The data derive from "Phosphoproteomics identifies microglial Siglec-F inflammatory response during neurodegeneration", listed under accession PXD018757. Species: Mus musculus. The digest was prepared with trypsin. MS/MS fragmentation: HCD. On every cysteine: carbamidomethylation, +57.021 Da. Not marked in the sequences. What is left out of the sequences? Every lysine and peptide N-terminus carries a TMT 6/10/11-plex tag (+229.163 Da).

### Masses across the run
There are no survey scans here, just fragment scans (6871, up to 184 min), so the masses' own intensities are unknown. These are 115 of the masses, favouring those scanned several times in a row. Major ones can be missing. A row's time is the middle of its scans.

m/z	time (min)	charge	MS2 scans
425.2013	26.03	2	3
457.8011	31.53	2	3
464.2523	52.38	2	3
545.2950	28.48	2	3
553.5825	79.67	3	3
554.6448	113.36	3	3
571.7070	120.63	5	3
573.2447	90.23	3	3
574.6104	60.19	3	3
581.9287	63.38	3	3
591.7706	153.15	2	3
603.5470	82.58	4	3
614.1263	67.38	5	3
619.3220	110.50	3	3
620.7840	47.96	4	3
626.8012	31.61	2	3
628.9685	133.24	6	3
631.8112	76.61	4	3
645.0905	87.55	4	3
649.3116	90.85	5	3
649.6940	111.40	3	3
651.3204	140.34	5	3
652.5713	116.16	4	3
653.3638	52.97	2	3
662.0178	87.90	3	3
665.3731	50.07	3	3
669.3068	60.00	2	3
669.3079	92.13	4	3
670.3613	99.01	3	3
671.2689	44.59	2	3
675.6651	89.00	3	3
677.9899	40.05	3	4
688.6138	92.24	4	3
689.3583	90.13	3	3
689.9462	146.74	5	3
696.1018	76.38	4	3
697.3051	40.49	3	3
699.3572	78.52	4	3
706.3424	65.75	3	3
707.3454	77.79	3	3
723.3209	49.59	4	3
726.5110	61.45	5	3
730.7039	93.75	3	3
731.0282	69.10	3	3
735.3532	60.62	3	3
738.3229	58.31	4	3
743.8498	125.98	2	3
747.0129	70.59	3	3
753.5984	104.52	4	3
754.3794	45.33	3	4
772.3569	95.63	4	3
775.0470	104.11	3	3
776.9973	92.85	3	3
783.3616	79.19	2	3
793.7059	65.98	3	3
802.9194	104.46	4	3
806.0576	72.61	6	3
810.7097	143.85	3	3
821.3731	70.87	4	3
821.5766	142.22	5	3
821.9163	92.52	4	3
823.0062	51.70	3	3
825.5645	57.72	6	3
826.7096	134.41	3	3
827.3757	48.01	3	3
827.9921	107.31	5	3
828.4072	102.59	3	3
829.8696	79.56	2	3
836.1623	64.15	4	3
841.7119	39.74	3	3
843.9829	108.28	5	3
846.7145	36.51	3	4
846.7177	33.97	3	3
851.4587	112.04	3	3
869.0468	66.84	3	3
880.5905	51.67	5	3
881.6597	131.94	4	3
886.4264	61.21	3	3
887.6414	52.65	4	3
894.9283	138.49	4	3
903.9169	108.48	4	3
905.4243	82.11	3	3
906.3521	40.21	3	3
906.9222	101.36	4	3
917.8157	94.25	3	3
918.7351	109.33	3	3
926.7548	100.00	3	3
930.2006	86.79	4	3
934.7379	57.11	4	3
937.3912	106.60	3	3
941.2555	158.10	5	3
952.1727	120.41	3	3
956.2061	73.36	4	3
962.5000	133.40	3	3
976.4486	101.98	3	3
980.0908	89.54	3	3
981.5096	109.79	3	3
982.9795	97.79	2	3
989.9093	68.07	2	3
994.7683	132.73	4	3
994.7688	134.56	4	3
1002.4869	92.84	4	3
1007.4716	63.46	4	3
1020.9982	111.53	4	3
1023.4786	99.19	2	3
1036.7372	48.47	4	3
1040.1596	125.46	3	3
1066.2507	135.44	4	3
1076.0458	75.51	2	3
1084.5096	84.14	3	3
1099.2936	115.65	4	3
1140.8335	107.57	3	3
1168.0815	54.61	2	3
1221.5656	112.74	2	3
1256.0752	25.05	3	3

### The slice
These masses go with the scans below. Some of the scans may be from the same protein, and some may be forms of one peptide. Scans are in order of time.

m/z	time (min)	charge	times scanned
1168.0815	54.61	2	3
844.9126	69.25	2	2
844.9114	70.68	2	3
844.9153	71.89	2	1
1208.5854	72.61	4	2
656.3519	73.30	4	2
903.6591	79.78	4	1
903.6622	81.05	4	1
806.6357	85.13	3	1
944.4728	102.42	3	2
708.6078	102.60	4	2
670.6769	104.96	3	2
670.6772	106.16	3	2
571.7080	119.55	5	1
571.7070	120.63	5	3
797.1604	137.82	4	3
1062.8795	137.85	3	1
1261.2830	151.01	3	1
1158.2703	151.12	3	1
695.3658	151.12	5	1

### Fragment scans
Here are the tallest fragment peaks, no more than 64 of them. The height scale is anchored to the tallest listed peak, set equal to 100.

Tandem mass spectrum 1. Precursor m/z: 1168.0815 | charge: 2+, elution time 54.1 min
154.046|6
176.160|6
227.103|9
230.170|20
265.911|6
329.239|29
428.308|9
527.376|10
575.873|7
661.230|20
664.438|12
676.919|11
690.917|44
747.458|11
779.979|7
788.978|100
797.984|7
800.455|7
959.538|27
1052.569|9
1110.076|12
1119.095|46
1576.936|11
Rank 1: VVVHKETEIT(+79.97)PEDGED (confident, 99%)
From: Band 4.1-like protein 3 (Epb41l3, Q9WV92)
Assigned peaks: y6 (661.23) | b1 +V (329.24) | b2 +V (428.31) | b3 +V (527.38) | b4 +H (664.44) | b8++ (690.92) | b9++ +I (747.46) | b10-H3PO4 (1576.94) | b10-H3PO4++ (788.98) | b13-H3PO4++ (959.54) | b15-H3PO4++ (1052.57) | parent-H3PO4++ (1119.10) | int. PE (227.10) | tag ion (230.17)

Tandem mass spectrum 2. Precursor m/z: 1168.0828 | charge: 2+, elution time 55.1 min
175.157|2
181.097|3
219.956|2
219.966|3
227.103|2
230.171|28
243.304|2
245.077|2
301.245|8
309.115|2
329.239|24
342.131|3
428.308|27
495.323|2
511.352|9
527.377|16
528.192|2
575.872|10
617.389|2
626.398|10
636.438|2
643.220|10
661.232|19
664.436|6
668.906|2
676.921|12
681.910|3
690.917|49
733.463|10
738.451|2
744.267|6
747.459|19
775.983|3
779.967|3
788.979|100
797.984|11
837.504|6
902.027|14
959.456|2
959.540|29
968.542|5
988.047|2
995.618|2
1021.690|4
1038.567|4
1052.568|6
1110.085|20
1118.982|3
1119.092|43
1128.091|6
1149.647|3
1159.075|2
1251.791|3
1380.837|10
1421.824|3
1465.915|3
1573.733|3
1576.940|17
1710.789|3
Same precursor as scan 1. The peaks in common include scan 1's b1, b2, b3, b4, b8++, b9++ and y6.
Rank 1: VVVHKETEIT(+79.97)PEDGED (confident, 99%)
From: Band 4.1-like protein 3 (Epb41l3, Q9WV92)
Assigned peaks: y6 (661.23) | b1 +V (329.24) | b2 +V (428.31) | b3 +V (527.38) | b4 +H (664.44) | b5 +K (1021.69) | b7 +ET (1251.79) | b8 +E (1380.84) | b8++ (690.92) | b9++ +I (747.46) | y2-H2O (245.08) | y6-H2O (643.22) | y7-H3PO4 (744.27) | y12-H3PO4 (1573.73) | b8-H2O++ (681.91) | b9-H2O++ (738.45) | b10-H3PO4 (1576.94) | b10-H3PO4++ (788.98) | b11-H3PO4++ (837.50) | b12-H3PO4++ (902.03) | b13-H3PO4++ (959.54) | b14-H3PO4++ (988.05) | b15-H3PO4++ (1052.57) | a1 (301.25) | a4 (636.44) | parent-H3PO4++ (1119.09) | parent-H2O++ (1159.08) | int. PE (227.10) | int. PED (342.13) | int. HK (495.32) | int. PEDGE (528.19) | tag ion (230.17)

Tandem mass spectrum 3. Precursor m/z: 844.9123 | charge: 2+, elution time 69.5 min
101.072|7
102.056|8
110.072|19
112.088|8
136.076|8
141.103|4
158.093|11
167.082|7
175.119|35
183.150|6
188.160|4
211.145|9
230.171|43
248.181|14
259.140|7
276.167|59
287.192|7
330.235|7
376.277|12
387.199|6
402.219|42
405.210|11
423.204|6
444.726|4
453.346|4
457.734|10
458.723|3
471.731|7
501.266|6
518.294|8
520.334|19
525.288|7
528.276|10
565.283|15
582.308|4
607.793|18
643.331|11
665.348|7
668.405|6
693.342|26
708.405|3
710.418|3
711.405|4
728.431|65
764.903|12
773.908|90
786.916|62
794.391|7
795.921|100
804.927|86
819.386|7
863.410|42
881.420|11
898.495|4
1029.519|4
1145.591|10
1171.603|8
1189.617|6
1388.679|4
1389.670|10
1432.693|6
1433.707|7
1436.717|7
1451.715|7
Rank 1: GDYQTS(+79.97)PLLETR (confident, 99%)
From: Scinderin (Scin, Q60604)
Assigned peaks: y1 +R (175.12) | y2 +T (276.17) | y3 +E (405.21) | y4 +L (518.29) | y6 +PL (728.43) | b1 +G (287.19) | b2 +D (402.22) | b3 +Y (565.28) | b4 +Q (693.34) | b5 +T (794.39) | y1-NH3 (158.09) | y2-NH3 (259.14) | y3-H2O (387.20) | y4-NH3 (501.27) | y6-H2O (710.42) | y6-NH3 (711.41) | y8-H3PO4 (898.50) | y10-H3PO4 (1189.62) | b6-H3PO4 (863.41) | a4 (665.35) | parent-H3PO4++ (795.92) | int. PL-CO (183.15) | int. PL (211.15) | Imm-Q (101.07) | Imm-E (102.06) | Imm-R-NH3 (112.09) | Imm-Y (136.08) | tag ion (230.17)

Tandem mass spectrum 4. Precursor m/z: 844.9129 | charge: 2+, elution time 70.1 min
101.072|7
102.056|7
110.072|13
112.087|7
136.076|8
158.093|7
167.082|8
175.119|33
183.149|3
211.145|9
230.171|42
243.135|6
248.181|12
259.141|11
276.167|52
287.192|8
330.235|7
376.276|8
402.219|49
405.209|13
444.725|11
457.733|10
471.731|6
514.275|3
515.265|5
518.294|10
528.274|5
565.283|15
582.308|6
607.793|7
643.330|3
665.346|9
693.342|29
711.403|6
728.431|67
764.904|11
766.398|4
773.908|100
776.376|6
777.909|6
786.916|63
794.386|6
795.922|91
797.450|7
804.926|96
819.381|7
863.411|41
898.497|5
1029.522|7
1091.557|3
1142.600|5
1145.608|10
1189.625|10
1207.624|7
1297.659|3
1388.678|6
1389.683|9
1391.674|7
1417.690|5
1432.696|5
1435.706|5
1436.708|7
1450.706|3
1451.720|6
Same precursor as scan 3. Shared peaks include scan 3's b3, b4, b5, y1, y2, y3, y4 and y6.
Rank 1: GDYQTS(+79.97)PLLETR (confident, 99%)
From: Scinderin (Scin, Q60604)
Assigned peaks: y1 +R (175.12) | y2 +T (276.17) | y3 +E (405.21) | y4 +L (518.29) | y6 +PL (728.43) | b1 +G (287.19) | b2 +D (402.22) | b3 +Y (565.28) | b4 +Q (693.34) | b5 +T (794.39) | y1-NH3 (158.09) | y2-NH3 (259.14) | y6-NH3 (711.40) | y7-H3PO4 (797.45) | y8-H3PO4 (898.50) | y10-H3PO4 (1189.63) | b5-H2O (776.38) | b6-H3PO4 (863.41) | a4 (665.35) | a5 (766.40) | parent-H3PO4++ (795.92) | int. PL-CO (183.15) | int. PL (211.15) | int. LE (243.14) | Imm-Q (101.07) | Imm-E (102.06) | Imm-R-NH3 (112.09) | Imm-Y (136.08) | tag ion (230.17)

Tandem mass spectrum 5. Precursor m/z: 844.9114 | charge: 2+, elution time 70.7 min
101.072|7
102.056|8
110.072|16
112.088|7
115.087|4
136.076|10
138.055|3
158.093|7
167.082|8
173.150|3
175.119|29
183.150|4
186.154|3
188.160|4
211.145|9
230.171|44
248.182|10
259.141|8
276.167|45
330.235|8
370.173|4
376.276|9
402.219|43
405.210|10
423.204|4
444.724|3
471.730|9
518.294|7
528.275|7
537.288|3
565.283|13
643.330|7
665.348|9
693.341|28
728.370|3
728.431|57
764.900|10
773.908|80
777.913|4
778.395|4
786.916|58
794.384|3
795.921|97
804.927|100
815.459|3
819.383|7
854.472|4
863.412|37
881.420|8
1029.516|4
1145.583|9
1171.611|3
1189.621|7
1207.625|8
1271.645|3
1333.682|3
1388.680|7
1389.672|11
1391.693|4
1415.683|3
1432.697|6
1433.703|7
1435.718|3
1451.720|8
Same precursor as scan 3. Shared peaks include scan 3's b3, b4, b5, y1, y2, y3, y4 and y6.
Rank 1: GDYQTS(+79.97)PLLETR (fairly confident, 90%); else GDYQT(+79.97)SPLLETR (doubtful, 10%)
Localization is not certain.
From: Scinderin (Scin, Q60604)
Assigned peaks for the first candidate: y1 +R (175.12) | y2 +T (276.17) | y3 +E (405.21) | y4 +L (518.29) | y6 +PL (728.43) | b2 +GD (402.22) | b3 +Y (565.28) | b4 +Q (693.34) | b5 +T (794.38) | y1-NH3 (158.09) | y2-NH3 (259.14) | y10-H3PO4 (1189.62) | b6-H3PO4 (863.41) | a3 (537.29) | a4 (665.35) | parent-H3PO4++ (795.92) | int. PL-CO (183.15) | int. PL (211.15) | Imm-Q (101.07) | Imm-E (102.06) | Imm-R-NH3 (112.09) | Imm-Y (136.08) | tag ion (230.17)

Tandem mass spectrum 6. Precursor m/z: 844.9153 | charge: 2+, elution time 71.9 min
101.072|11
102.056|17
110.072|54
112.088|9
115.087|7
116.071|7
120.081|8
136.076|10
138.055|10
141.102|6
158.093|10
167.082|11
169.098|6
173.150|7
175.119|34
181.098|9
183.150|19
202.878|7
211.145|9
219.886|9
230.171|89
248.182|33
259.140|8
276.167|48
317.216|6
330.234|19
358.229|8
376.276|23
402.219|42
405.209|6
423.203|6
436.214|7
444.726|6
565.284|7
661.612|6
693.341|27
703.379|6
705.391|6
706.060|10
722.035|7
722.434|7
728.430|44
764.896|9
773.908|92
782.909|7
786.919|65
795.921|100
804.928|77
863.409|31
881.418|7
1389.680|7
Same precursor as scan 4, but 2 min later. Shared peaks include scan 4's b2, b3, b4, y1, y2, y3 and y6.
Rank 1: GDYQTS(+79.97)PLLETR (leaning, 80%); else GDYQT(+79.97)SPLLETR (doubtful, 15%)
Localization is not certain.
From: Scinderin (Scin, Q60604)
Assigned peaks for the first candidate: y1 +R (175.12) | y2 +T (276.17) | y3 +E (405.21) | y6 +PLL (728.43) | b2 +GD (402.22) | b3 +Y (565.28) | b4 +Q (693.34) | y1-NH3 (158.09) | y2-NH3 (259.14) | b6-H3PO4 (863.41) | parent-H3PO4++ (795.92) | Imm-Q (101.07) | Imm-E (102.06) | Imm-R-NH3 (112.09) | Imm-Y (136.08) | tag ion (230.17)

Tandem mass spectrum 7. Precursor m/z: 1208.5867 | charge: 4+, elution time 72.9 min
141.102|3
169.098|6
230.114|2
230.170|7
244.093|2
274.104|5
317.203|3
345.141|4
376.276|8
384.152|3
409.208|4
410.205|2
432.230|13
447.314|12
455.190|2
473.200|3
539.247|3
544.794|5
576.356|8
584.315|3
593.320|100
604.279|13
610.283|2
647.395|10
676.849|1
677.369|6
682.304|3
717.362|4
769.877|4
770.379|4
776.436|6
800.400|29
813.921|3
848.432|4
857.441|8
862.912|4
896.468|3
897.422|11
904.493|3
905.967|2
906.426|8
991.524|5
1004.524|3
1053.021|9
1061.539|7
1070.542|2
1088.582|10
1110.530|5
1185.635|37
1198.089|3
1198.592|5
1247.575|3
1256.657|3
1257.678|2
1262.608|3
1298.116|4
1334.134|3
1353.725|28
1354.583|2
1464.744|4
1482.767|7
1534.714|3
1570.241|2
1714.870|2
Rank 1: none found

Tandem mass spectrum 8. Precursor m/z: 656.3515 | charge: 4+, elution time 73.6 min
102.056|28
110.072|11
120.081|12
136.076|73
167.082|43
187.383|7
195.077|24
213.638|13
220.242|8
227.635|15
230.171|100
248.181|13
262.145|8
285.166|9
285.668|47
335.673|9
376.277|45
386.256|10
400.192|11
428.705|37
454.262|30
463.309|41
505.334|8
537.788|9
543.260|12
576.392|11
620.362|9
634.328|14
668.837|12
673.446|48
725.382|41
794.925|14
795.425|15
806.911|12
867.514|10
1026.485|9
Rank 1: SHSEEGLDFKPS(+79.97)PPLSK (confident, 99%)
From: Calmin (Clmn, Q8C5W0)
Assigned peaks: y1 +K (376.28) | y2 +S (463.31) | y3 +L (576.39) | y4 +P (673.45) | b2 +SH (454.26) | b2++ (227.64) | b4++ +SE (335.67) | b5++ +E (400.19) | b6++ +G (428.71) | b10++ (794.93) | b3-H2O++ (262.15) | int. DFK (620.36) | Imm-E (102.06) | Imm-H (110.07) | Imm-F (120.08) | tag ion (230.17) | b10++ isotope (795.43)

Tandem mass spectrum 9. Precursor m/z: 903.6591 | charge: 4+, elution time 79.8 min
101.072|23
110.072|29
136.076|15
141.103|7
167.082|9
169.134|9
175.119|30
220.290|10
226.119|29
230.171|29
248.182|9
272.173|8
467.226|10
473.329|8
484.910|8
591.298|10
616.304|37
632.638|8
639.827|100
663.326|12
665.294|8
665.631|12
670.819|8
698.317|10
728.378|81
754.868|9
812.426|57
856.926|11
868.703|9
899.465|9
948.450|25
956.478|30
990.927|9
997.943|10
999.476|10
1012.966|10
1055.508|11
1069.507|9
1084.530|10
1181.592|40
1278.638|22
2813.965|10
Rank 1: TGEQT(+79.97)PPHEHICLS(+79.97)DELPPQGSPVPTQDR (leaning, 75%); else T(+79.97)GEQTPPHEHICLS(+79.97)DELPPQGSPVPTQDR (doubtful, 10%)
Localization is not certain.
From: C-Jun-amino-terminal kinase-interacting protein 1 (Mapk8ip1, Q9WVI9)
Assigned peaks for the first candidate: y1 +R (175.12) | y5 (616.30) | y7 +PV (812.43) | y8 +S (899.47) | y9 +G (956.48) | y10 +Q (1084.53) | y11 +P (1181.59) | y11++ (591.30) | y12 +P (1278.64) | y12++ (639.83) | b5-H3PO4 (728.38) | b10-H3PO4++ (663.33) | int. PQ (226.12) | int. PPQGS (467.23) | Imm-Q (101.07) | Imm-H (110.07) | tag ion (230.17)

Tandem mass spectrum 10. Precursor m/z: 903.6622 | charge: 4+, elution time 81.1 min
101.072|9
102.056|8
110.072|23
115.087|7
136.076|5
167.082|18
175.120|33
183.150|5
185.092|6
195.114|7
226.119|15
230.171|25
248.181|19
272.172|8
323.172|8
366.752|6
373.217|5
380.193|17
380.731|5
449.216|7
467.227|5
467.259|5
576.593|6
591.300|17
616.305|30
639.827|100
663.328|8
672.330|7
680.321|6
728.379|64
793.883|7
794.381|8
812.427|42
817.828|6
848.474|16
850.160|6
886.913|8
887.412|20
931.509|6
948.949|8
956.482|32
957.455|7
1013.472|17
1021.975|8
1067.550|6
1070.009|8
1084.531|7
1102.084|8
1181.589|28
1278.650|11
Rank 1: TGEQT(+79.97)PPHEHICLS(+79.97)DELPPQGSPVPTQDR (fairly confident, 85%)
From: C-Jun-amino-terminal kinase-interacting protein 1 (Mapk8ip1, Q9WVI9)
Assigned peaks: y1 +R (175.12) | y5 (616.31) | y7 +PV (812.43) | y9 +GS (956.48) | y10 +Q (1084.53) | y11 +P (1181.59) | y11++ (591.30) | y12 +P (1278.65) | y12++ (639.83) | b5-H3PO4 (728.38) | b10-H3PO4++ (663.33) | int. SP-H2O (167.08) | int. SP (185.09) | int. PP (195.11) | int. PQ (226.12) | int. PPQ (323.17) | int. EHI (380.19) | int. PPQGS (467.23) | Imm-Q (101.07) | Imm-E (102.06) | Imm-H (110.07) | tag ion (230.17)

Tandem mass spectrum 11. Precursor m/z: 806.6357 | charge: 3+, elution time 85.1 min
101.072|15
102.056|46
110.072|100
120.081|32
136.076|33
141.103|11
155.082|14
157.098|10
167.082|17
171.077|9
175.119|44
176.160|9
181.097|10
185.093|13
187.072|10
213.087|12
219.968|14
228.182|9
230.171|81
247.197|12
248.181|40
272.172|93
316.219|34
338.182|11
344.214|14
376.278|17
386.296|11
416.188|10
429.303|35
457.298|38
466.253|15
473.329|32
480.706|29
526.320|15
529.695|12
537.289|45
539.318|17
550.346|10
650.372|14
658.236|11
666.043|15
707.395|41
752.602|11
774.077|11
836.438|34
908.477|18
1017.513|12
Rank 1: no reliable match

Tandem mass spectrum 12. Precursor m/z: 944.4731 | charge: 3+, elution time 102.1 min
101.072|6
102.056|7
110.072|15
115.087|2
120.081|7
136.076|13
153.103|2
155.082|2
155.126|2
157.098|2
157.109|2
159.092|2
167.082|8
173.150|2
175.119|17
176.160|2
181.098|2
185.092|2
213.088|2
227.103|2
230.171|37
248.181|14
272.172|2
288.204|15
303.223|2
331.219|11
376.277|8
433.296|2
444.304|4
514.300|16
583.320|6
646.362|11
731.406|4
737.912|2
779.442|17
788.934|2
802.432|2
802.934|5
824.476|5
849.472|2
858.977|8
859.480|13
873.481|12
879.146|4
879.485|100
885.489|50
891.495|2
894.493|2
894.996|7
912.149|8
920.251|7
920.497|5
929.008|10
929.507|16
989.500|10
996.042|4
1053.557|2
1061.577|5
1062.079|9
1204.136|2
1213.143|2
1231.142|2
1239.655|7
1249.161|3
Rank 1: TLSDVEDQKELAS(+79.97)PVS(+79.97)PELR (confident, 99%)
From: E3 ubiquitin-protein ligase UBR4 (Ubr4, A2AN08)
Assigned peaks: y1 +R (175.12) | y2 +L (288.20) | y4 +PE (514.30) | b1 +T (331.22) | b2 +L (444.30) | b4 +SD (646.36) | b7 +VED (989.50) | b9++ +QK (737.91) | b10++ +E (802.43) | b11++ +L (858.98) | b12++ +A (894.49) | y1-H2O (157.11) | y5-H3PO4 (583.32) | y7-H3PO4 (779.44) | b12-H2O++ (885.49) | b13-H3PO4++ (929.01) | a1 (303.22) | Imm-Q (101.07) | Imm-E (102.06) | tag ion (230.17) | b11++ isotope (859.48) | b13-H3PO4++ isotope (929.51)

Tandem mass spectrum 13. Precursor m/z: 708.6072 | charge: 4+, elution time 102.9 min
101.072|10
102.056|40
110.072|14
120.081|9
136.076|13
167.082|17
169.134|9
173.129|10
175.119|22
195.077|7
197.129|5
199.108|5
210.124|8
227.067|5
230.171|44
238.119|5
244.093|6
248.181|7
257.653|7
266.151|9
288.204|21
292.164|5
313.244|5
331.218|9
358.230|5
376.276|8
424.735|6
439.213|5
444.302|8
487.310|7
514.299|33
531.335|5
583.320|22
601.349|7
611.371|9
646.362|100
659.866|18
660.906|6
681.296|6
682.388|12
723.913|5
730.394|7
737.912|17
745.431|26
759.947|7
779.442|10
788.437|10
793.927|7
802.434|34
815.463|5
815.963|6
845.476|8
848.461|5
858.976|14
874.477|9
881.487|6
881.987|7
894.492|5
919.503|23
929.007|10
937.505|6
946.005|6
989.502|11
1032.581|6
Same neutral mass as scan 12, at another charge. The peaks in common include scan 12's b7, b9++, b10++, b11++, b12++, y1, y2 and y4.
Rank 1: TLSDVEDQKELAS(+79.97)PVS(+79.97)PELR (confident, 99%)
From: E3 ubiquitin-protein ligase UBR4 (Ubr4, A2AN08)
Assigned peaks: y1 +R (175.12) | y2 +L (288.20) | y4 +PE (514.30) | y4++ (257.65) | y5 +S(+79.97) (681.30) | y7++ +PV (439.21) | b1 +T (331.22) | b2 +L (444.30) | b3 +S (531.34) | b4 +D (646.36) | b5 +V (745.43) | b6 +E (874.48) | b7 +D (989.50) | b9++ +QK (737.91) | b10++ +E (802.43) | b11++ +L (858.98) | b12++ +A (894.49) | y5-H3PO4 (583.32) | y5-H3PO4++ (292.16) | y6-H3PO4 (682.39) | y7-H3PO4 (779.44) | b10-NH3++ (793.93) | b13-H3PO4++ (929.01) | int. PV-CO (169.13) | int. PV (197.13) | int. DQ (244.09) | int. KE (487.31) | int. DQK (601.35) | int. EDQK (730.39) | Imm-Q (101.07) | Imm-E (102.06) | tag ion (230.17)

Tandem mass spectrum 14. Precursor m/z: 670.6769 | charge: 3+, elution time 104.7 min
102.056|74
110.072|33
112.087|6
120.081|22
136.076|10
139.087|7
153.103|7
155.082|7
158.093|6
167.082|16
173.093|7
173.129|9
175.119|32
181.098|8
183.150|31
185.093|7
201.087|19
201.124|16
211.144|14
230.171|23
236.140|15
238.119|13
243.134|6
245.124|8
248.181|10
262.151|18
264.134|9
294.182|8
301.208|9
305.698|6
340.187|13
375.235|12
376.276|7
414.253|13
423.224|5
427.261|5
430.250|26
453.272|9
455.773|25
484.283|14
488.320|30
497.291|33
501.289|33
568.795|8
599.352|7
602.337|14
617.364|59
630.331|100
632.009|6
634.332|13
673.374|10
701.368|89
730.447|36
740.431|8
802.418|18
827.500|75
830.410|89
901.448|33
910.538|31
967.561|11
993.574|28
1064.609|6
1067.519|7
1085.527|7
Rank 1: AEAEAEATT(+79.97)PIELISR (confident, 98%)
From: Protein turtle homolog B (Igsf9b, E9PZ19)
Assigned peaks: y1 +R (175.12) | y2 +S (262.15) | y3 +I (375.24) | y4 +L (488.32) | y5 +E (617.36) | y6 +I (730.45) | y7 +P (827.50) | y7++ (414.25) | b1 +A (301.21) | b2 +E (430.25) | b3 +A (501.29) | b4 +E (630.33) | b5 +A (701.37) | b6 +E (830.41) | b7 +A (901.45) | y1-NH3 (158.09) | y2-NH3 (245.12) | y5-H2O (599.35) | y8-H3PO4 (910.54) | y8-H3PO4++ (455.77) | b9-H3PO4 (1085.53) | a4 (602.34) | a5 (673.37) | a6 (802.42) | int. AT-H2O (155.08) | int. AT (173.09) | int. IS-CO (173.13) | int. PI-CO (183.15) | int. EA (201.09) | int. IS (201.12) | int. PI (211.14) | int. IE (243.13) | int. PIE (340.19) | int. PIEL (453.27) | Imm-E (102.06) | Imm-R-NH3 (112.09) | tag ion (230.17)

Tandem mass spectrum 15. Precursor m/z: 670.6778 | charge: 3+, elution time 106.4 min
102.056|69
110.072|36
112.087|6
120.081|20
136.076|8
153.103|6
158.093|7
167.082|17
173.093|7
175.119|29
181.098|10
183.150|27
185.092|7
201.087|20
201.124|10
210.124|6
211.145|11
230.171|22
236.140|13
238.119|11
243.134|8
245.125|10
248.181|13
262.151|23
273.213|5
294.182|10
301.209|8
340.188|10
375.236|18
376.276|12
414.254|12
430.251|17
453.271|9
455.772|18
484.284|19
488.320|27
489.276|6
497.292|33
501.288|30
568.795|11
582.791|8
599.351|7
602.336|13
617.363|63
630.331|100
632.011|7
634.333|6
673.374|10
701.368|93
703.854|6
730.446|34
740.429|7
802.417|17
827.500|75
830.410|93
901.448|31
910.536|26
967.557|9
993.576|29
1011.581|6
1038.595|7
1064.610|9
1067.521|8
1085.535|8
The same precursor as scan 14, but 2 min later. Shared peaks include scan 14's y1, y2, y3, y4, y5, y6, y7 and y7++.
Rank 1: AEAEAEATT(+79.97)PIELISR (confident, 98%)
From: Protein turtle homolog B (Igsf9b, E9PZ19)
Assigned peaks: y1 +R (175.12) | y2 +S (262.15) | y3 +I (375.24) | y4 +L (488.32) | y5 +E (617.36) | y6 +I (730.45) | y7 +P (827.50) | y7++ (414.25) | b1 +A (301.21) | b2 +E (430.25) | b3 +A (501.29) | b4 +E (630.33) | b5 +A (701.37) | b6 +E (830.41) | b7 +A (901.45) | y1-NH3 (158.09) | y2-NH3 (245.13) | y5-H2O (599.35) | y8-H3PO4 (910.54) | y8-H3PO4++ (455.77) | y9-H3PO4 (1011.58) | b9-H3PO4 (1085.54) | a1 (273.21) | a4 (602.34) | a5 (673.37) | a6 (802.42) | int. AT (173.09) | int. PI-CO (183.15) | int. EA (201.09) | int. IS (201.12) | int. PI (211.15) | int. IE (243.13) | int. PIE (340.19) | int. PIEL (453.27) | Imm-E (102.06) | Imm-R-NH3 (112.09) | tag ion (230.17)

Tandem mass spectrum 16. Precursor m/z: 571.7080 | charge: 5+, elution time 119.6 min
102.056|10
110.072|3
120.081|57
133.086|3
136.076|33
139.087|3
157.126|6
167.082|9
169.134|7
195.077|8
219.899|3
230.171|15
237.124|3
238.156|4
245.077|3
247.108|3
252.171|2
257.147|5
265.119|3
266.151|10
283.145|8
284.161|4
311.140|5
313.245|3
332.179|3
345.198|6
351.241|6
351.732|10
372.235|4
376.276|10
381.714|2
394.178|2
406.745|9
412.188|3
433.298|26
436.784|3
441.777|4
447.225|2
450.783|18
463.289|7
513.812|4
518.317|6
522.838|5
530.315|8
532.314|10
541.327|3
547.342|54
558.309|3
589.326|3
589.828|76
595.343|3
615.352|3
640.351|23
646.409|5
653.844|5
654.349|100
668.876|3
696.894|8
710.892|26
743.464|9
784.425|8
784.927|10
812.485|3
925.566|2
Rank 1: DKPTYDEIFYTLS(+79.97)PVNGK (confident, 99%)
From: EH domain-containing protein 1 (Ehd1, Q9WVK4)
Assigned peaks: y1 +K (376.28) | y2 +G (433.30) | y3 +N (547.34) | y4 +V (646.41) | y5 +P (743.46) | y5++ (372.24) | b1 +D (345.20) | b2++ +K (351.73) | b4++ +PT (450.78) | b5++ +Y (532.31) | b6++ +D (589.83) | b7++ +E (654.35) | b8++ +I (710.89) | b9++ +F (784.43) | y3-NH3 (530.32) | y6-H3PO4 (812.49) | y6-H3PO4++ (406.75) | y6-NH3++ (447.23) | y7-H3PO4 (925.57) | y7-H3PO4++ (463.29) | y8-H3PO4++ (513.81) | y9-H3PO4++ (595.34) | y10-H3PO4++ (668.88) | b4-H2O++ (441.78) | int. TY-CO (237.12) | int. DE (245.08) | int. TY-H2O (247.11) | int. TY (265.12) | int. FY-CO (283.15) | int. FY (311.14) | int. FYT-H2O (394.18) | int. FYT (412.19) | Imm-E (102.06) | Imm-F (120.08) | Imm-Y (136.08) | tag ion (230.17) | b9++ isotope (784.93)

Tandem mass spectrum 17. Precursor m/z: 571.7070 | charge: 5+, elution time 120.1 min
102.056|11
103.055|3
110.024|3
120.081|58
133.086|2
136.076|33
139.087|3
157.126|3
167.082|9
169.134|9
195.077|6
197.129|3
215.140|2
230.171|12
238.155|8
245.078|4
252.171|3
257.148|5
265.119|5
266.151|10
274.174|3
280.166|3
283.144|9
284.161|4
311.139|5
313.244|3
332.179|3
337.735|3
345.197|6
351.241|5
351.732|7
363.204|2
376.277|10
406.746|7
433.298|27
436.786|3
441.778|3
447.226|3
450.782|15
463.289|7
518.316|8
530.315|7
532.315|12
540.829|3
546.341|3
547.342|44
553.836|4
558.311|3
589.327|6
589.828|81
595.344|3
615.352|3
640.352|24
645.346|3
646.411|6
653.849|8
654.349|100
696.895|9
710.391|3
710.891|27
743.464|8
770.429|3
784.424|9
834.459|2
Same precursor as scan 16. Recurring here: that scan's b7++, b8++, b9++, y1, y2, y3, y4 and y5.
Rank 1: DKPTYDEIFYTLS(+79.97)PVNGK (confident, 98%)
From: EH domain-containing protein 1 (Ehd1, Q9WVK4)
Assigned peaks: y1 +K (376.28) | y2 +G (433.30) | y3 +N (547.34) | y3++ (274.17) | y4 +V (646.41) | y5 +P (743.46) | b1 +D (345.20) | b2++ +K (351.73) | b4++ +PT (450.78) | b5++ +Y (532.32) | b6++ +D (589.83) | b7++ +E (654.35) | b8++ +I (710.89) | b9++ +F (784.42) | y3-NH3 (530.32) | y6-H3PO4++ (406.75) | y6-NH3++ (447.23) | y7-H3PO4++ (463.29) | y9-H3PO4++ (595.34) | b4-H2O++ (441.78) | b7-H2O++ (645.35) | int. PV-CO (169.13) | int. PV (197.13) | int. TL (215.14) | int. DE (245.08) | int. TY (265.12) | int. FY-CO (283.14) | int. FY (311.14) | Imm-E (102.06) | Imm-F (120.08) | Imm-Y (136.08) | tag ion (230.17)

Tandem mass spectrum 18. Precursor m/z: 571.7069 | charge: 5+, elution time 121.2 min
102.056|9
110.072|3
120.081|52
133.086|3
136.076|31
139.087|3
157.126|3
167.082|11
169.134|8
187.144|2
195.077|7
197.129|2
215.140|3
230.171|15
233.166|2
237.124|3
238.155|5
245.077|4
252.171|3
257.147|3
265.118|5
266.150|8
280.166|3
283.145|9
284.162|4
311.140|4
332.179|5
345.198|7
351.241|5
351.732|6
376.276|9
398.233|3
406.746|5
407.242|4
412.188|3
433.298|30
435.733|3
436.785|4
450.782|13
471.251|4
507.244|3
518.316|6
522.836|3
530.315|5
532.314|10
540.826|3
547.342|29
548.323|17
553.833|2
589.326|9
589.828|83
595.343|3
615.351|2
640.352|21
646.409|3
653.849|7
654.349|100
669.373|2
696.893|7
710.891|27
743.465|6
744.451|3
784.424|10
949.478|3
Same precursor as scan 17. Shared peaks include scan 17's b7++, b8++, b9++, y1, y2, y3, y4 and y5.
Rank 1: DKPTYDEIFYTLS(+79.97)PVNGK (fairly confident, 95%)
From: EH domain-containing protein 1 (Ehd1, Q9WVK4)
Assigned peaks: y1 +K (376.28) | y2 +G (433.30) | y3 +N (547.34) | y4 +V (646.41) | y5 +P (743.47) | b1 +D (345.20) | b2++ +K (351.73) | b4++ +PT (450.78) | b5++ +Y (532.31) | b6++ +D (589.83) | b7++ +E (654.35) | b8++ +I (710.89) | b9++ +F (784.42) | y3-NH3 (530.32) | y6-H3PO4++ (406.75) | y9-H3PO4++ (595.34) | int. PV-CO (169.13) | int. TL-CO (187.14) | int. PV (197.13) | int. TL (215.14) | int. TY-CO (237.12) | int. DE (245.08) | int. TY (265.12) | int. FY-CO (283.15) | int. FY (311.14) | int. FYT (412.19) | Imm-E (102.06) | Imm-F (120.08) | Imm-Y (136.08) | tag ion (230.17)

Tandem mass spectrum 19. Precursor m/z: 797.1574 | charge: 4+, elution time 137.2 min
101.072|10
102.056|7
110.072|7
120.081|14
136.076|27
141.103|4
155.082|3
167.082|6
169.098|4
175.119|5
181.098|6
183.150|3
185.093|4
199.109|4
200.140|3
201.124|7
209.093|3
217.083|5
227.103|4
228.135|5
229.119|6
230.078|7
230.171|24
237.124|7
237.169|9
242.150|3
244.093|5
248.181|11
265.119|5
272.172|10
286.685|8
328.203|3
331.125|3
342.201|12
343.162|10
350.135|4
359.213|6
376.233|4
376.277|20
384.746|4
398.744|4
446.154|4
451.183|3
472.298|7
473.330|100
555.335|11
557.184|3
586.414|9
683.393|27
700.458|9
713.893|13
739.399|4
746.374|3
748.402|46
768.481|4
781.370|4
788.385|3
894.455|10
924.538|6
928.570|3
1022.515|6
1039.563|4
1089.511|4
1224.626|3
Rank 1: EIT(+79.97)QIQDTNDINDITYADLNLPK (confident, 99%)
From: a variant or close relative of Tyrosine-protein phosphatase non-receptor type substrate 1 (Sirpa, P97797)
Assigned peaks: y1 +K (376.28) | y2 +P (473.33) | y2++ (237.17) | y3 +L (586.41) | y4 +N (700.46) | y6 +DL (928.57) | b1 +E (359.21) | b2 +I (472.30) | b4 +T(+79.97)Q (781.37) | b5 +I (894.46) | b6 +Q (1022.52) | b3-H3PO4 (555.34) | b4-H3PO4 (683.39) | b6-H3PO4 (924.54) | b7-H3PO4 (1039.56) | int. IN-CO (200.14) | int. DI-CO (201.12) | int. DT (217.08) | int. IN (228.14) | int. DI (229.12) | int. ND (230.08) | int. TY-CO (237.12) | int. QI (242.15) | int. QD (244.09) | int. TY (265.12) | int. DTN (331.13) | int. NDI (343.16) | int. YAD (350.14) | int. DTND (446.15) | int. TYAD (451.18) | Imm-Q (101.07) | Imm-E (102.06) | Imm-Y (136.08) | tag ion (230.17)

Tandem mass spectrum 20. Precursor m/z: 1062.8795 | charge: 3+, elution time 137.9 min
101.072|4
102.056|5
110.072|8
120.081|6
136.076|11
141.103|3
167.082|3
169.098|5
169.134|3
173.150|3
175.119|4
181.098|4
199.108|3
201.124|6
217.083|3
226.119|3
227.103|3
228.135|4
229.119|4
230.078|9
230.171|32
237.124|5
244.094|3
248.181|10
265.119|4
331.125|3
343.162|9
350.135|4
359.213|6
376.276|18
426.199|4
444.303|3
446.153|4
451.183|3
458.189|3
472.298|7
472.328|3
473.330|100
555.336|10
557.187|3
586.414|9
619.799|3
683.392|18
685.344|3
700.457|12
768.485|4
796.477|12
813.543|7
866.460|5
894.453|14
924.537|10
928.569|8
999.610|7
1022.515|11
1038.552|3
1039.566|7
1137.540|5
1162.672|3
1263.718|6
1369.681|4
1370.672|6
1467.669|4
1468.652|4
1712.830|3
Rank 1: EIT(+79.97)QIQDTNDINDITYADLNLPK via the M+1 peak (leaning, 70%); else EIT(+79.97)QIQDTNDIN(+0.98)DITYADLNLPK (doubtful, 25%)
The 1 Da shift has two readings: isotope or deamidation.
From: a variant or close relative of Tyrosine-protein phosphatase non-receptor type substrate 1 (Sirpa, P97797)
Assigned peaks for the first candidate: y1 +K (376.28) | y2 +P (473.33) | y3 +L (586.41) | y4 +N (700.46) | y5 +L (813.54) | y6 +D (928.57) | y7 +A (999.61) | y8 +Y (1162.67) | y9 +T (1263.72) | b1 +E (359.21) | b2 +I (472.30) | b5 +T(+79.97)QI (894.45) | b6 +Q (1022.52) | b7 +D (1137.54) | b10 +TND (1467.67) | b3-H3PO4 (555.34) | b4-H3PO4 (683.39) | b5-H3PO4 (796.48) | b6-H3PO4 (924.54) | b7-H3PO4 (1039.57) | b10-H3PO4 (1369.68) | a2 (444.30) | a5 (866.46) | int. DI-CO (201.12) | int. DT (217.08) | int. IN (228.14) | int. DI (229.12) | int. ND (230.08) | int. TY-CO (237.12) | int. QD (244.09) | int. TY (265.12) | int. DTN (331.13) | int. NDI (343.16) | int. YAD (350.14) | int. DTND (446.15) | int. TYAD (451.18) | int. DIND (458.19) | Imm-Q (101.07) | Imm-E (102.06) | Imm-Y (136.08) | tag ion (230.17)

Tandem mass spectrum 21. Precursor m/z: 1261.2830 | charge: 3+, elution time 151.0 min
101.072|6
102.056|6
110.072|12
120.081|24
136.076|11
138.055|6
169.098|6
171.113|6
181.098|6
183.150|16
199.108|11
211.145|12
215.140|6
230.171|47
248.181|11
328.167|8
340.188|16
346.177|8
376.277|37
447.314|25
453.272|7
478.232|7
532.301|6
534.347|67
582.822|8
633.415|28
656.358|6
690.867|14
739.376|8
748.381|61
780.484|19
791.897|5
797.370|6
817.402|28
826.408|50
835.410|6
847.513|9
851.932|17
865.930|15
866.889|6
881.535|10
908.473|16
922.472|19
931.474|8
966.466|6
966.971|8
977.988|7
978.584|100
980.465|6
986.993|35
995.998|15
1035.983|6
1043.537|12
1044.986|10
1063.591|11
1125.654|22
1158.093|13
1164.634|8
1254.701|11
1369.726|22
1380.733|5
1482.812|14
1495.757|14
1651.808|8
Rank 1: MKESETFS(+79.97)DSS(+79.97)PIEIIDEFPTFVSAK (confident, 98%)
From: Reticulon-4 (Rtn4, Q99P72)
Assigned peaks: y1 +K (376.28) | y2 +A (447.31) | y3 +S (534.35) | y4 +V (633.42) | y5 +F (780.48) | y6 +T (881.54) | y7 +P (978.58) | y8 +F (1125.65) | y9 +E (1254.70) | y10 +D (1369.73) | y11 +I (1482.81) | b3 +MKE (847.51) | b5 +SE (1063.59) | b5++ (532.30) | b6 +T (1164.63) | b6++ (582.82) | b7++ +F (656.36) | b9++ +S(+79.97)D (797.37) | b8-H3PO4 (1380.73) | b8-H3PO4++ (690.87) | b9-H3PO4 (1495.76) | b9-H3PO4++ (748.38) | b10-H3PO4++ (791.90) | b13-H3PO4++ (980.47) | b14-H3PO4++ (1044.99) | int. PT-CO (171.11) | int. PT-H2O (181.10) | int. PI-CO (183.15) | int. PT (199.11) | int. PI (211.15) | int. FPT-H2O (328.17) | int. PIE (340.19) | int. FPT (346.18) | int. PIEI (453.27) | Imm-E (102.06) | Imm-F (120.08) | tag ion (230.17)

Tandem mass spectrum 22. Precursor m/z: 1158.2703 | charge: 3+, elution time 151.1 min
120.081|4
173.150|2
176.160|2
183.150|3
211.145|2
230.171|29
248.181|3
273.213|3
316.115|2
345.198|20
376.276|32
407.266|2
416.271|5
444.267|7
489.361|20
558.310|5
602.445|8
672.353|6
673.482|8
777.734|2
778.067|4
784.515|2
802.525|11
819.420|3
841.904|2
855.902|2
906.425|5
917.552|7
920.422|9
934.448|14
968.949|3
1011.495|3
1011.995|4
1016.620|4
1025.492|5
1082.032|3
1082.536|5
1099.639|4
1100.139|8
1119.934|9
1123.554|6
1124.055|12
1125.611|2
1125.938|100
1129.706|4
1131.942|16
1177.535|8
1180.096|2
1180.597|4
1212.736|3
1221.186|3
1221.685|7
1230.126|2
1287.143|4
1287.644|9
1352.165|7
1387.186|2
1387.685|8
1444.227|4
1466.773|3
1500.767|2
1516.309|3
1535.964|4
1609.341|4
Rank 1: DVNNFDQDFTREEPILT(+79.97)LVDEAIIK (confident, 99%)
From: Protein kinase C epsilon type (Prkce, P16054)
Assigned peaks: y1 +K (376.28) | y2 +I (489.36) | y3 +I (602.45) | y4 +A (673.48) | y5 +E (802.53) | y6 +D (917.55) | y7 +V (1016.62) | y8 +L (1129.71) | b1 +D (345.20) | b2 +V (444.27) | b3 +N (558.31) | b4 +N (672.35) | b5 +F (819.42) | b6 +D (934.45) | b8 +QD (1177.54) | b12++ (855.90) | b13++ +E (920.42) | b14++ +P (968.95) | b15++ +I (1025.49) | b16++ +L (1082.03) | y5-H2O (784.52) | y9-H3PO4 (1212.74) | y12-H3PO4 (1535.96) | y17-H3PO4++ (1099.64) | y19-H3PO4++ (1221.19) | b17-H3PO4++ (1123.55) | b18-H3PO4++ (1180.10) | b20-H3PO4++ (1287.14) | b22-H3PO4++ (1387.19) | a2 (416.27) | parent-H3PO4+++ (1125.61) | int. PI-CO (183.15) | int. PI (211.15) | int. DEA (316.12) | Imm-F (120.08) | tag ion (230.17) | b16++ isotope (1082.54) | y17-H3PO4++ isotope (1100.14) | b17-H3PO4++ isotope (1124.06) | b18-H3PO4++ isotope (1180.60) | y19-H3PO4++ isotope (1221.69) | b20-H3PO4++ isotope (1287.64)

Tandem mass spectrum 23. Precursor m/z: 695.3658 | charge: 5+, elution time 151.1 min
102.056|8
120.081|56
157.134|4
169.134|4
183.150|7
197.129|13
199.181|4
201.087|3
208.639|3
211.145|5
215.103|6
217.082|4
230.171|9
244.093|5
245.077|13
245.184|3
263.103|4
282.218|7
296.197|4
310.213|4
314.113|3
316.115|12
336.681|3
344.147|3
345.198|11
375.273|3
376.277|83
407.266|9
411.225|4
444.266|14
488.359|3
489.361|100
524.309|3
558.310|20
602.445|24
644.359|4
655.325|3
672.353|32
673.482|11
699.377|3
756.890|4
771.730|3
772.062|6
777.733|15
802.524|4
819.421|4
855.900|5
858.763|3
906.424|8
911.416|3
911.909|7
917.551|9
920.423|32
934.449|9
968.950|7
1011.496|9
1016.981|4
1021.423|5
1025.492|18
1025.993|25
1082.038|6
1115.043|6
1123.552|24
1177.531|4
Same neutral mass as scan 22, at another charge and at about the same time. Shared peaks include that scan's b15++, b16++, y1, y2, y3, y4, y5 and y6.
Rank 1: DVNNFDQDFTREEPILT(+79.97)LVDEAIIK (confident, 99%)
From: Protein kinase C epsilon type (Prkce, P16054)
Assigned peaks: y1 +K (376.28) | y2 +I (489.36) | y2++ (245.18) | y3 +I (602.45) | y4 +A (673.48) | y5 +E (802.52) | y6 +D (917.55) | b1 +D (345.20) | b2 +V (444.27) | b3 +N (558.31) | b4 +N (672.35) | b5 +F (819.42) | b6 +D (934.45) | b8 +QD (1177.53) | b12++ (855.90) | b13++ +E (920.42) | b14++ +P (968.95) | b15++ +I (1025.49) | b16++ +L (1082.04) | b4-NH3 (655.33) | b13-H2O++ (911.42) | b13-NH3++ (911.91) | b15-NH3++ (1016.98) | b17-H3PO4++ (1123.55) | a4 (644.36) | int. PI-CO (183.15) | int. EA (201.09) | int. PI (211.15) | int. VD (215.10) | int. DE-CO (217.08) | int. DQ (244.09) | int. DE (245.08) | int. FD (263.10) | int. DEA (316.12) | int. VDE (344.15) | Imm-E (102.06) | Imm-F (120.08) | tag ion (230.17) | b15++ isotope (1025.99)

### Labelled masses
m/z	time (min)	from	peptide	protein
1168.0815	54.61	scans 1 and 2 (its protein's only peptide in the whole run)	VVVHKETEIT(+79.97)PEDGED	Epb41l3 (rests on one peptide)
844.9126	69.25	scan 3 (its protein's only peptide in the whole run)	GDYQTS(+79.97)PLLETR	Scin (rests on one peptide)
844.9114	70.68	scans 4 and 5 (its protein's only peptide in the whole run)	GDYQTS(+79.97)PLLETR	Scin (rests on one peptide)
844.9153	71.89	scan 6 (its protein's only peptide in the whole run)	GDYQTS(+79.97)PLLETR (site uncertain)	Scin (rests on one peptide)
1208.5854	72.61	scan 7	not assigned	-
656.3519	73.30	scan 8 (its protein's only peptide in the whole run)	SHSEEGLDFKPS(+79.97)PPLSK	Clmn (rests on one peptide)
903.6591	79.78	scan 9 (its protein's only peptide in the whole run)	TGEQT(+79.97)PPHEHICLS(+79.97)DELPPQGSPVPTQDR (site uncertain)	Mapk8ip1 (rests on one peptide)
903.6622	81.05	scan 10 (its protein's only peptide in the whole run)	TGEQT(+79.97)PPHEHICLS(+79.97)DELPPQGSPVPTQDR	Mapk8ip1 (rests on one peptide)
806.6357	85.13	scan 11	not assigned	-
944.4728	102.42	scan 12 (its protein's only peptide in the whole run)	TLSDVEDQKELAS(+79.97)PVS(+79.97)PELR	Ubr4 (rests on one peptide)
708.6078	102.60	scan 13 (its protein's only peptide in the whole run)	TLSDVEDQKELAS(+79.97)PVS(+79.97)PELR	Ubr4 (rests on one peptide)
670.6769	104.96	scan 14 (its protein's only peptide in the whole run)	AEAEAEATT(+79.97)PIELISR	Igsf9b (rests on one peptide)
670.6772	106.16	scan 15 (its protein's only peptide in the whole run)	AEAEAEATT(+79.97)PIELISR	Igsf9b (rests on one peptide)
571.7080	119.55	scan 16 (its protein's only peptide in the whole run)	DKPTYDEIFYTLS(+79.97)PVNGK	Ehd1 (rests on one peptide)
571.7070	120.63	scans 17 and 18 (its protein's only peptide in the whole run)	DKPTYDEIFYTLS(+79.97)PVNGK	Ehd1 (rests on one peptide)
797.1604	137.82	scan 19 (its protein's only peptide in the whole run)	EIT(+79.97)QIQDTNDINDITYADLNLPK	a variant or close relative of Sirpa (rests on one peptide)
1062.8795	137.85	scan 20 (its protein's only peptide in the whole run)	EIT(+79.97)QIQDTNDINDITYADLNLPK via the M+1 peak (uncertain)	a variant or close relative of Sirpa (rests on one peptide)
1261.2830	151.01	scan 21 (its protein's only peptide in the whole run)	MKESETFS(+79.97)DSS(+79.97)PIEIIDEFPTFVSAK	Rtn4 (rests on one peptide)
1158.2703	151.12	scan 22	DVNNFDQDFTREEPILT(+79.97)LVDEAIIK	Prkce
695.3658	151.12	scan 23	DVNNFDQDFTREEPILT(+79.97)LVDEAIIK	Prkce